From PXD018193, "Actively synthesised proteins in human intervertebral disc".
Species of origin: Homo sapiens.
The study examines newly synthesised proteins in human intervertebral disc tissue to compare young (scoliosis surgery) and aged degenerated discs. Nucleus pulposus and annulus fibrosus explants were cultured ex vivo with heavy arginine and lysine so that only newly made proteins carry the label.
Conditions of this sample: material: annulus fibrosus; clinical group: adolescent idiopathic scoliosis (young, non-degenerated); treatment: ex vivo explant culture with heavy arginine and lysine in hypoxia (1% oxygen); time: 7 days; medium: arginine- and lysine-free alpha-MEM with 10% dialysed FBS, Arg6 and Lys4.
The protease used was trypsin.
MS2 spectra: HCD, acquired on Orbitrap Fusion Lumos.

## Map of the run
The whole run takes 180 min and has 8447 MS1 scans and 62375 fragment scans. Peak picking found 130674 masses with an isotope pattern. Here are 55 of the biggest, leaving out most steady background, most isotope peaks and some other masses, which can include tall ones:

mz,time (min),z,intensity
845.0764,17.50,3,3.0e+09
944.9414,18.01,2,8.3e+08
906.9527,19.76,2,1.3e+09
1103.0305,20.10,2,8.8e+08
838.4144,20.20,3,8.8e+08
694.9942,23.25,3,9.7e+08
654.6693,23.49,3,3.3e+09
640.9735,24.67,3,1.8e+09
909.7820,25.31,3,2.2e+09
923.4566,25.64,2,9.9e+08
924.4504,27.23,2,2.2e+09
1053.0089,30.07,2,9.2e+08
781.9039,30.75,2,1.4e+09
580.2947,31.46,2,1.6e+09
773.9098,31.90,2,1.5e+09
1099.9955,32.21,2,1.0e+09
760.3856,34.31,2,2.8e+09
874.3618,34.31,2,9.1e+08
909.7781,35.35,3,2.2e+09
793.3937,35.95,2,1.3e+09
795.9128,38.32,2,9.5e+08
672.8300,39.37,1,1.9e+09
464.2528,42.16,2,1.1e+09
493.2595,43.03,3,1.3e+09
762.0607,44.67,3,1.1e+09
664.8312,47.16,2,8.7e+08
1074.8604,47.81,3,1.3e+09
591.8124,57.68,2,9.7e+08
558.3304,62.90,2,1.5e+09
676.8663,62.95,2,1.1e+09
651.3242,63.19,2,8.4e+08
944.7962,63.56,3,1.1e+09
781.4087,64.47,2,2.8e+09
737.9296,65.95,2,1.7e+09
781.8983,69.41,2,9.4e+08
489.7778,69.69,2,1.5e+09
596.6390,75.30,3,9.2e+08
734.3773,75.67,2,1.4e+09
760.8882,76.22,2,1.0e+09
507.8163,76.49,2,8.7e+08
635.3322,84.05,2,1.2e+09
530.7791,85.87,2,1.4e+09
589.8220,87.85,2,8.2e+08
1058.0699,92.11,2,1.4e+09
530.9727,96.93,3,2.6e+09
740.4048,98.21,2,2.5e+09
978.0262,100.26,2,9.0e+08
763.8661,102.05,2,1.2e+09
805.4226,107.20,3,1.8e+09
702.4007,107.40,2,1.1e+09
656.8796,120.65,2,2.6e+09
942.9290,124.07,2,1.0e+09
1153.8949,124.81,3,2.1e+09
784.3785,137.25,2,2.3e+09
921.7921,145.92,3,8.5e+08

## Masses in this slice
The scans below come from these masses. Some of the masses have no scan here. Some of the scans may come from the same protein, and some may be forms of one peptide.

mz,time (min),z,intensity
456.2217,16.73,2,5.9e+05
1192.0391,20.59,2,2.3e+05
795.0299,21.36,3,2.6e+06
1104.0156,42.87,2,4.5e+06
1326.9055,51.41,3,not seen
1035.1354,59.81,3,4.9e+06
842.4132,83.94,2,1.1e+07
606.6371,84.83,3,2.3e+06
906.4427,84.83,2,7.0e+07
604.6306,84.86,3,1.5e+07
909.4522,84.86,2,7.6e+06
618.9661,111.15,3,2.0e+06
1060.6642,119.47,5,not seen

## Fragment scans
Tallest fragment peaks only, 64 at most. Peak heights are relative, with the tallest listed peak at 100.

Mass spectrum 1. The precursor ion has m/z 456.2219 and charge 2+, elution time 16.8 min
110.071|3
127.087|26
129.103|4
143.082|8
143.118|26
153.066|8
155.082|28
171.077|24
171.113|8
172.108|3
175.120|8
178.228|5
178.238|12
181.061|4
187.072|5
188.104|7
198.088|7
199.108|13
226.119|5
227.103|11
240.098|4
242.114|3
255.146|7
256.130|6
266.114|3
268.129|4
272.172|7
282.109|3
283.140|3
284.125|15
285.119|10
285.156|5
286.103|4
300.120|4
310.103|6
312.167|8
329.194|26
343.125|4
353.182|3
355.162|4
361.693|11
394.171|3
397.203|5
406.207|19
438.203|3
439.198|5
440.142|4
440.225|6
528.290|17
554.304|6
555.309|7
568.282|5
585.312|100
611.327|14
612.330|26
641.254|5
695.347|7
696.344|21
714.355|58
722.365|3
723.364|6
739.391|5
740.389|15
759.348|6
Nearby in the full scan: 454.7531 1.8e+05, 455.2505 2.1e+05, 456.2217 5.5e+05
Fragment assignments:
GP-CO internal	127.09
GP internal	155.08
y_1	175.12
EG internal	187.07
b_2	198.09
PE-CO internal	199.11
PE internal	227.10
y_2-NH3	255.15
PEG-H2O internal	266.11
y_2	272.17
QGP internal	283.14
PEG internal	284.13
y_3-NH3	312.17
y_3	329.19
PEGA internal	355.16
y_8-H2O++	397.20
y_8++	406.21
y_4-NH3	440.23
y_5	528.29
y_6-NH3	568.28
y_6	585.31
y_7-H2O	696.34
y_7	714.36
Peptide call: (+43.01)-GPEGAQGPR - high, 85%

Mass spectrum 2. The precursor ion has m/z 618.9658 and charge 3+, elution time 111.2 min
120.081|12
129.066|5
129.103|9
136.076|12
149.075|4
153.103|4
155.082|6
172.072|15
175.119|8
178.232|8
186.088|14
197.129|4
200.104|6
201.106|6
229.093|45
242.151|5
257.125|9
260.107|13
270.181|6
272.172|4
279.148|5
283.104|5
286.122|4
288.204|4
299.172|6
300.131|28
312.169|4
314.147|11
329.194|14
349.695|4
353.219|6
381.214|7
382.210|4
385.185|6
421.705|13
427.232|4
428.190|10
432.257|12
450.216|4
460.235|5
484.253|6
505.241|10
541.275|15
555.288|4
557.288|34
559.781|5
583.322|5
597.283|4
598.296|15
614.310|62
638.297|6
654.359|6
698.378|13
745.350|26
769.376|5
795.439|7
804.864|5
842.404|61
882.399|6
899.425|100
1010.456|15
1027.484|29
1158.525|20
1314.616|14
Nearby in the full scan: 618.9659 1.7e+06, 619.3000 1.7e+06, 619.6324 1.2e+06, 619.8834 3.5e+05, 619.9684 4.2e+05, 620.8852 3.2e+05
Fragment assignments:
GA internal	129.07
GP internal	155.08
b_2	172.07
y_1	175.12
QG internal	186.09
AQ internal	200.10
b_3	229.09
QL internal	242.15
GAQ internal	257.13
MQ internal	260.11
LGV internal	270.18
y_2	272.17
y_5++	279.15
GPM internal	286.12
QLG internal	299.17
b_4	300.13
y_3-NH3	312.17
GGAQ internal	314.15
y_3	329.19
y_8++	421.71
b_5	428.19
y_9++	450.22
y_4	460.24
b_6	541.28
y_5	557.29
y_6-NH3	597.28
b_7	598.30
y_6	614.31
y_7	745.35
y_8	842.40
y_9-NH3	882.40
y_9	899.43
y_10-NH3	1010.46
y_10	1027.48
y_11	1158.53
y_13	1314.62
Peptide call: (+43.01)-AGGAQLGVMQGPMGPMGPR - high, 85%

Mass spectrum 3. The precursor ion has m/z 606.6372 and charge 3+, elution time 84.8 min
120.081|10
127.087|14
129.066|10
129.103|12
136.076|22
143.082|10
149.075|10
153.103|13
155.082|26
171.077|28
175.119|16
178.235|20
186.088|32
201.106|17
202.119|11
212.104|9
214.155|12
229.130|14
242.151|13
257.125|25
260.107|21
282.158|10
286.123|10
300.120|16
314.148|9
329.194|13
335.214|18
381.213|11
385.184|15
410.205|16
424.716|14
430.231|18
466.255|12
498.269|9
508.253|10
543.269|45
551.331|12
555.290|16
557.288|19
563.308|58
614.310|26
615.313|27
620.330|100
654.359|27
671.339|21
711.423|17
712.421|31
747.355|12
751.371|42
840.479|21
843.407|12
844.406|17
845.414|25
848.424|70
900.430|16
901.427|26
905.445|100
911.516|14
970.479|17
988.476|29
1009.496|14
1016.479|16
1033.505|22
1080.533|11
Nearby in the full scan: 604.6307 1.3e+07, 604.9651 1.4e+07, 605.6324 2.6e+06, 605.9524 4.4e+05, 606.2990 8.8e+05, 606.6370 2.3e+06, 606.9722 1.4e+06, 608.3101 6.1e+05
Fragment assignments:
GP-CO internal	127.09
b_2	129.07
GP internal	155.08
b_3	186.09
QL-CO internal	214.16
a_4	229.13
QL internal	242.15
b_4	257.13
MQ internal	260.11
y_5++	282.16
GPM internal	286.12
GGAQ internal	314.15
y_3	335.21
b_5	385.18
y_8++	424.72
y_4	466.26
b_6	498.27
b_7	555.29
y_5	563.31
y_6	620.33
b_8	654.36
y_7	751.37
y_17++	845.41
y_8	848.42
y_9	905.45
b_11	970.48
y_10-NH3	1016.48
y_10	1033.51
Peptide call: AGGAQLGVMQGPMGPMGPR(+6.02) - very high, 99%

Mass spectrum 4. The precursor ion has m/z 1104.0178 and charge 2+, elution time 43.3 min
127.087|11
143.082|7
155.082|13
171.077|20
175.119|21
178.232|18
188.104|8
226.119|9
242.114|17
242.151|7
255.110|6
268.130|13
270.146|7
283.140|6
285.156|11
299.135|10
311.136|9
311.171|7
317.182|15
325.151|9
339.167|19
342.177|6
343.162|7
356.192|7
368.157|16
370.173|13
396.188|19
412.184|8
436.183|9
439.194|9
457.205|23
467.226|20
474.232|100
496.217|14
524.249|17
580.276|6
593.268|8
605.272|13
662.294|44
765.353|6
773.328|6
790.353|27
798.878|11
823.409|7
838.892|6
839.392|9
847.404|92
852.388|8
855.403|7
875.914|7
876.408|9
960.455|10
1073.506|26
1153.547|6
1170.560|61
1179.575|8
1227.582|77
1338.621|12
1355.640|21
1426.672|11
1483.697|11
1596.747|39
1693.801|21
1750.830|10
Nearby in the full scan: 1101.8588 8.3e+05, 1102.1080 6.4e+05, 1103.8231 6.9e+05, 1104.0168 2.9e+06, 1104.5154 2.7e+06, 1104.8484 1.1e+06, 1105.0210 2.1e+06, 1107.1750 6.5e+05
Fragment assignments:
GP-CO internal	127.09
GP(+15.99)-CO internal	143.08
GP internal	155.08
GP(+15.99) internal	171.08
y_1	175.12
a_3	188.10
AGP internal	226.12
GP(+15.99)A internal	242.11
LQ internal	242.15
b_4-H2O	255.11
GPP(+15.99) internal	268.13
QGP internal	283.14
GP(+15.99)AG internal	299.14
GPP(+15.99)G internal	325.15
P(+15.99)AGP internal	339.17
GLQG internal	356.19
b_5-H2O	368.16
P(+15.99)GAQ internal	370.17
QGPP(+15.99) internal	396.19
b_6-H2O	439.19
b_6	457.21
PP(+15.99)GAQ internal	467.23
y_4	474.23
b_7-H2O	496.22
PP(+15.99)GAQG internal	524.25
b_8-H2O	593.27
y_5	605.27
y_6	662.29
y_7-NH3	773.33
y_7	790.35
y_16++	798.88
y_17-NH3++	838.89
y_17-NH3++ 13C	839.39
y_17++	847.40
b_11	852.39
y_18++	875.91
y_18++ 13C	876.41
y_9	960.46
y_10	1073.51
y_11	1170.56
y_12	1227.58
y_13-NH3	1338.62
y_13	1355.64
y_14	1426.67
y_15	1483.70
y_16	1596.75
y_17	1693.80
y_18	1750.83
Peptide call: GASGP(+15.99)AGPP(+15.99)GAQGPP(+15.99)GLQGMP(+15.99)GER - moderate, 70%

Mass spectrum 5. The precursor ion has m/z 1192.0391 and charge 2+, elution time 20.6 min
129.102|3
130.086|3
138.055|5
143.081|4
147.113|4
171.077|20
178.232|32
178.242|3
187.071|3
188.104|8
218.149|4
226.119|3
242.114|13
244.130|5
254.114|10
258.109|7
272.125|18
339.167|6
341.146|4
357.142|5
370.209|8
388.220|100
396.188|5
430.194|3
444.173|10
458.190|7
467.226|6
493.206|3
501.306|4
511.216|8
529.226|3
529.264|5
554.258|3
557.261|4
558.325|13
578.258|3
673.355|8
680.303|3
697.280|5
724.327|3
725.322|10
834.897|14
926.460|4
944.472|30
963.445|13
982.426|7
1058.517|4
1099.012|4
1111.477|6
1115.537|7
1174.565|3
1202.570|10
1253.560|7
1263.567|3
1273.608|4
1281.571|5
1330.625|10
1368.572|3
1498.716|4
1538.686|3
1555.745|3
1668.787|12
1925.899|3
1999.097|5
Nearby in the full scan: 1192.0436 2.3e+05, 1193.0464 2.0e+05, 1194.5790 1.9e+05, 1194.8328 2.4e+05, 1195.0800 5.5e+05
Fragment assignments:
y_1-H2O	129.10
y_1-NH3	130.09
P(+15.99)G-CO internal	143.08
y_1	147.11
P(+15.99)G internal	171.08
b_2	187.07
y_2	218.15
GPA internal	226.12
P(+15.99)GA internal	242.11
P(+15.99)GS internal	258.11
a_3	272.13
P(+15.99)GPA internal	339.17
b_4	357.14
y_4-H2O	370.21
y_4	388.22
P(+15.99)GPAG internal	396.19
a_5	430.19
P(+15.99)GTDG internal	444.17
b_5	458.19
P(+15.99)GPAGA internal	467.23
y_5	501.31
P(+15.99)GTP(+15.99)GS internal	529.23
P(+15.99)GTDGI internal	557.26
y_6	558.33
y_7	673.36
b_8-H2O	697.28
y_19++	834.90
y_10-H2O	926.46
y_10	944.47
y_22++	963.45
b_11	982.43
y_11	1058.52
y_25++	1099.01
y_12	1115.54
y_13	1202.57
y_14	1273.61
y_15	1330.63
y_17	1498.72
y_18	1555.75
y_19	1668.79
y_22	1925.90
Peptide call: GEP(+15.99)GTP(+15.99)GSP(+15.99)GPAGASGNP(+15.99)GTDGIP(+15.99)GAK - moderate, 70%

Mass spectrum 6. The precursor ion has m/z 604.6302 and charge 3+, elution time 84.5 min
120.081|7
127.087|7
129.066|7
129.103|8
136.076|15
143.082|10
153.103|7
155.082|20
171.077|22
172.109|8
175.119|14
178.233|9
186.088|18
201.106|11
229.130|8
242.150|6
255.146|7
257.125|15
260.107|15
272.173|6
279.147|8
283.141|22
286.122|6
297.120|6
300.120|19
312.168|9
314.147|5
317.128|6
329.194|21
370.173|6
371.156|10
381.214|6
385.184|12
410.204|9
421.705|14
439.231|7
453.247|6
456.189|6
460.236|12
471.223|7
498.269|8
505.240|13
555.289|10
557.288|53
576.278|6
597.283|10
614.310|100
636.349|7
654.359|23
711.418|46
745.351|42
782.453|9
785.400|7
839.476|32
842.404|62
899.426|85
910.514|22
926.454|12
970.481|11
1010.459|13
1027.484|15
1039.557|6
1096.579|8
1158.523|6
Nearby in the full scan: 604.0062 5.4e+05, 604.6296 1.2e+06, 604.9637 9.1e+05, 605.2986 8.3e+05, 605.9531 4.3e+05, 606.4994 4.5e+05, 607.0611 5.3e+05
Compared with scan 3, this peptide measures about 6.02 Da lighter. The peaks in common include that scan's b_2, b_3, b_4, b_5, b_6, b_7, b_8 and b_11. Shifted by that mass, divided by the ion's charge: scan 3's y_3 to 329.19, y_4 to 460.24, y_5 to 557.29, y_5++ to 279.15, y_6 to 614.31.
Fragment assignments:
GP-CO internal	127.09
b_2	129.07
GP internal	155.08
y_1	175.12
b_3	186.09
a_4	229.13
QL internal	242.15
y_2-NH3	255.15
b_4	257.13
MQ internal	260.11
y_2	272.17
y_5++	279.15
QGP internal	283.14
GPM internal	286.12
y_3-NH3	312.17
GGAQ internal	314.15
MQG internal	317.13
y_3	329.19
b_5	385.18
y_8++	421.71
y_4	460.24
b_6	498.27
b_7	555.29
y_5	557.29
y_6-NH3	597.28
y_6	614.31
b_8-H2O	636.35
b_8	654.36
y_7	745.35
b_9	785.40
y_8	842.40
y_9	899.43
b_11	970.48
y_10-NH3	1010.46
y_10	1027.48
y_11	1158.52
Peptide call: AGGAQLGVMQGPMGPMGPR - very high, 99%

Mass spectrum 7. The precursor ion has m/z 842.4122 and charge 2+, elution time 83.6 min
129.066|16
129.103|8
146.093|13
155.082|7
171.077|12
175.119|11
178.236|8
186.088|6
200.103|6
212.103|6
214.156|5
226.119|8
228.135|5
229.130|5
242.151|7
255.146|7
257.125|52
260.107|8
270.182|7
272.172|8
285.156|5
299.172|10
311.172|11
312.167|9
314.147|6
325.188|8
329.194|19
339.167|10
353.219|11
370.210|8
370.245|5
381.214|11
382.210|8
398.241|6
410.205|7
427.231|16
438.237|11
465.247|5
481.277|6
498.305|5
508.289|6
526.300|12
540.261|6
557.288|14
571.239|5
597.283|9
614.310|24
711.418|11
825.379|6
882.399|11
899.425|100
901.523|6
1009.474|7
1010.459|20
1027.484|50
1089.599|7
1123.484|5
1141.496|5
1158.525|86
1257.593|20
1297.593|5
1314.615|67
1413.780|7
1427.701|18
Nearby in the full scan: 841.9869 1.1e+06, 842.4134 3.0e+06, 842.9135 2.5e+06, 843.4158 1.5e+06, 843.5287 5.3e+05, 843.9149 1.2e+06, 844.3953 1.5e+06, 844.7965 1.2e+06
Relative to scan 6, the neutral mass is about 128.06 Da lighter. The peaks in common include scan 6's y_1, y_2, y_3, y_5, y_6, y_9, y_10 and y_11. Moved by the same mass: scan 6's b_4 to 129.07 (b_2 here), b_5 to 257.13 (b_3 here), b_6 to 370.21 (b_4 here), b_7 to 427.23 (b_5 here), b_8 to 526.30 (b_6 here).
Fragment assignments:
b_2	129.07
GP internal	155.08
y_1	175.12
QG internal	186.09
AQ internal	200.10
QL-CO internal	214.16
a_3	229.13
QL internal	242.15
y_2-NH3	255.15
b_3	257.13
MQ internal	260.11
LGV internal	270.18
y_2	272.17
QLG internal	299.17
y_3-NH3	312.17
y_3	329.19
b_4	370.21
QLGV internal	398.24
b_5-NH3	410.21
b_5	427.23
a_6	498.31
b_6-H2O	508.29
b_6	526.30
y_5-NH3	540.26
y_5	557.29
PMGPMG internal	571.24
y_6-NH3	597.28
y_6	614.31
y_9-NH3	882.40
y_9	899.43
y_10-NH3	1010.46
y_10	1027.48
y_11-NH3	1141.50
y_11	1158.53
y_12	1257.59
y_13-NH3	1297.59
y_13	1314.62
y_14	1427.70
Peptide call: GAQLGVMQGPMGPMGPR - very high, 99%

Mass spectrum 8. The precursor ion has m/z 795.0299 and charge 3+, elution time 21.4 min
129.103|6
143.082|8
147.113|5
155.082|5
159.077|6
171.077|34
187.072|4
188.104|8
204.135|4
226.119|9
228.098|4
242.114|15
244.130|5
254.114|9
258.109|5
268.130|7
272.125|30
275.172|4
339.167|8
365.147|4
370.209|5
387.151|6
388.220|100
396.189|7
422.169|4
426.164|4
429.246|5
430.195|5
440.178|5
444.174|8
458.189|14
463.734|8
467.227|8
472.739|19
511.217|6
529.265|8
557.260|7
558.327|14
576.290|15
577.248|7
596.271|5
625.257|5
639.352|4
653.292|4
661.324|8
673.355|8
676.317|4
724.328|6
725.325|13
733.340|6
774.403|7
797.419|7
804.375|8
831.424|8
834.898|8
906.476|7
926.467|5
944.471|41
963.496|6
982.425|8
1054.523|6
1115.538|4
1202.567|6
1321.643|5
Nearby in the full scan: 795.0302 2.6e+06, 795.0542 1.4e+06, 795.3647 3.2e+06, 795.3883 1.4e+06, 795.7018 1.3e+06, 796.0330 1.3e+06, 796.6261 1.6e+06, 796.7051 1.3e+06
Fragment assignments:
y_1-H2O	129.10
P(+15.99)G-CO internal	143.08
y_1	147.11
GP internal	155.08
a_2	159.08
P(+15.99)G internal	171.08
b_2	187.07
GPA internal	226.12
NP(+15.99) internal	228.10
P(+15.99)GA internal	242.11
P(+15.99)GS internal	258.11
P(+15.99)GP internal	268.13
a_3	272.13
y_3	275.17
P(+15.99)GPA internal	339.17
y_4-H2O	370.21
P(+15.99)GTD internal	387.15
y_4	388.22
P(+15.99)GPAG internal	396.19
a_5	430.20
b_5-H2O	440.18
P(+15.99)GTDG internal	444.17
b_5	458.19
y_10-H2O++	463.73
P(+15.99)GPAGA internal	467.23
y_10++	472.74
P(+15.99)GTDGI internal	557.26
y_6	558.33
y_7	673.36
y_8	774.40
y_9	831.42
y_19++	834.90
y_10-H2O	926.47
y_10	944.47
y_12	1115.54
y_13	1202.57
Peptide call: GEP(+15.99)GTP(+15.99)GSP(+15.99)GPAGASGNP(+15.99)GTDGIP(+15.99)GAK - moderate, 70%

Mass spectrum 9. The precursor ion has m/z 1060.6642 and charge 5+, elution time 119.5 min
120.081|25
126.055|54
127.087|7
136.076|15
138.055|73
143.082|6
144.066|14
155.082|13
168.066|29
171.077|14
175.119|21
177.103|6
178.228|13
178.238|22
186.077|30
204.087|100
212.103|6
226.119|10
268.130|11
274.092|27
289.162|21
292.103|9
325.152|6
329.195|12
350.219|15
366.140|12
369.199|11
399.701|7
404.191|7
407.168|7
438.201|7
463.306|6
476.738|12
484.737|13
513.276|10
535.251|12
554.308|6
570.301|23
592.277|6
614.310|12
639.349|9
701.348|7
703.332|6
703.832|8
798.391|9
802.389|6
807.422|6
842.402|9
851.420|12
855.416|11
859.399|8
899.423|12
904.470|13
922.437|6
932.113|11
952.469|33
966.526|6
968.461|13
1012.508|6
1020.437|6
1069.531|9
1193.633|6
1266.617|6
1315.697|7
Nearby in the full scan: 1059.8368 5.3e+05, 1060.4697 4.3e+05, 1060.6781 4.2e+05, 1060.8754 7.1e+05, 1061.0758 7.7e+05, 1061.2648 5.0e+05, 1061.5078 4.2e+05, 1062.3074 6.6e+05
Fragment assignments: no ion series assigned
Peptide call: unknown

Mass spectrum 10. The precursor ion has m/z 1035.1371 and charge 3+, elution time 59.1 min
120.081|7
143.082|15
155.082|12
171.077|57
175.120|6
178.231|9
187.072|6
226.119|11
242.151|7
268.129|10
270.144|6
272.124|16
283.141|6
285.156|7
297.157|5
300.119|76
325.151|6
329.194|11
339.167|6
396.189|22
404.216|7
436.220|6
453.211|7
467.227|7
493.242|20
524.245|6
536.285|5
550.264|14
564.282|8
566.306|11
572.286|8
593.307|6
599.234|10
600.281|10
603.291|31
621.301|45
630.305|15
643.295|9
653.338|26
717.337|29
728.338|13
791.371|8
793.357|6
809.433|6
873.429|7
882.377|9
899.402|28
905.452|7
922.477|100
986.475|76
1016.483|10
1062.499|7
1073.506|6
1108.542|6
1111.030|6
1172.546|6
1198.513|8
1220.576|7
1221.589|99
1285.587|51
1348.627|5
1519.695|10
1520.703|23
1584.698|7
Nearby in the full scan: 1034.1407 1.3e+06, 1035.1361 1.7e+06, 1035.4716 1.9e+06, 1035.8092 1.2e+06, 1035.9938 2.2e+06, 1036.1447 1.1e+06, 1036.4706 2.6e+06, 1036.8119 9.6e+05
Fragment assignments:
Imm-F	120.08
b_2	155.08
y_1	175.12
GPA internal	226.12
b_3	268.13
P(+15.99)GV internal	270.14
GPQ internal	283.14
a_4	297.16
P(+15.99)GE internal	300.12
b_4	325.15
y_3	329.19
P(+15.99)GPA internal	339.17
P(+15.99)GPQ internal	396.19
PP(+15.99)GPA internal	436.22
P(+15.99)GPQG internal	453.21
P(+15.99)GPAGA internal	467.23
b_6	493.24
b_7	550.26
y_6-CH4SO	566.31
a_8	593.31
P(+15.99)GEP(+15.99)GE internal	599.23
P(+15.99)GPQGF internal	600.28
b_8-H2O	603.29
b_8	621.30
y_6	630.31
y_13++	643.30
y_7-CH4SO	653.34
y_7	717.34
b_10	791.37
y_9-CH4SO	809.43
y_9	873.43
y_10-CH4SO	922.48
y_10	986.48
b_12	1016.48
b_13	1073.51
y_12-CH4SO	1108.54
y_12	1172.55
b_14	1220.58
y_13-CH4SO	1221.59
y_13	1285.59
b_15	1348.63
b_17	1519.70
y_16-CH4SO	1520.70
y_16	1584.70
Peptide call: GPP(+15.99)GPAGAP(+15.99)GPQGFQGNP(+15.99)GEP(+15.99)GEP(+15.99)GVSGPM(+15.99)GPR - moderate, 70%

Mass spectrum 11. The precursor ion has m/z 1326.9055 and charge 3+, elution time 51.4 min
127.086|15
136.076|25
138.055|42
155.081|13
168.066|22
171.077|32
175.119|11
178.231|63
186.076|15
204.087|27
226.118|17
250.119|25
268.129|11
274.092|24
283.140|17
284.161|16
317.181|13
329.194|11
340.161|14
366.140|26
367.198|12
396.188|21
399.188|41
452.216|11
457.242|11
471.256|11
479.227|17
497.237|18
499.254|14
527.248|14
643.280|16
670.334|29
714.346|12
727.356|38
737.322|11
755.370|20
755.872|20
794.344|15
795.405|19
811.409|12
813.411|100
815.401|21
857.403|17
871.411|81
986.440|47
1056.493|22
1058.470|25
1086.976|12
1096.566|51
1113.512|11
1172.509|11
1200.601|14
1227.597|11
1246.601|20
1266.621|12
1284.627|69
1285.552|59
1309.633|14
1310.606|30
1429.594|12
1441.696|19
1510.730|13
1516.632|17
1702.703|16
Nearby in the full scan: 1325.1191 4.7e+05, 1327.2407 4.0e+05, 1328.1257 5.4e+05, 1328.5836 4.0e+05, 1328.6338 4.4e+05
Fragment assignments: no ion series assigned
Peptide call: unknown

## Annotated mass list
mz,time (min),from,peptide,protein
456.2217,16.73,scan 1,(+43.01)-GPEGAQGPR,COL2A1
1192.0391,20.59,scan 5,GEP(+15.99)GTP(+15.99)GSP(+15.99)GPAGASGNP(+15.99)GTDGIP(+15.99)GAK (uncertain),"COL2A1, if the peptide is right"
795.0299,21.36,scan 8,GEP(+15.99)GTP(+15.99)GSP(+15.99)GPAGASGNP(+15.99)GTDGIP(+15.99)GAK (uncertain),"COL2A1, if the peptide is right"
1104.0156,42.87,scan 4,GASGP(+15.99)AGPP(+15.99)GAQGPP(+15.99)GLQGMP(+15.99)GER (uncertain),"COL2A1, if the peptide is right"
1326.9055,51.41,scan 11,no label,-
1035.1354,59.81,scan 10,GPP(+15.99)GPAGAP(+15.99)GPQGFQGNP(+15.99)GEP(+15.99)GEP(+15.99)GVSGPM(+15.99)GPR (uncertain),"COL2A1, if the peptide is right"
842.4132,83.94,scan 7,GAQLGVMQGPMGPMGPR,COL2A1
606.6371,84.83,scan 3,AGGAQLGVMQGPMGPMGPR(+6.02),COL2A1
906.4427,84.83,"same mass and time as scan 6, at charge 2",AGGAQLGVMQGPMGPMGPR,COL2A1
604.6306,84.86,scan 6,AGGAQLGVMQGPMGPMGPR,COL2A1
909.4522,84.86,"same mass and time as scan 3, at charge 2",AGGAQLGVMQGPMGPMGPR(+6.02),COL2A1
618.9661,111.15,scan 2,(+43.01)-AGGAQLGVMQGPMGPMGPR,COL2A1
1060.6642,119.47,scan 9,no label,-

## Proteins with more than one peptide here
- Scans 1, 2, 3, 6 and 7: 3 peptides of Collagen alpha-1(II) chain (COL2A1, P02458). These scans cover residues 191-209 and 384-392 of its 1487 residues. Scans 4, 5, 8 and 10 may belong here too.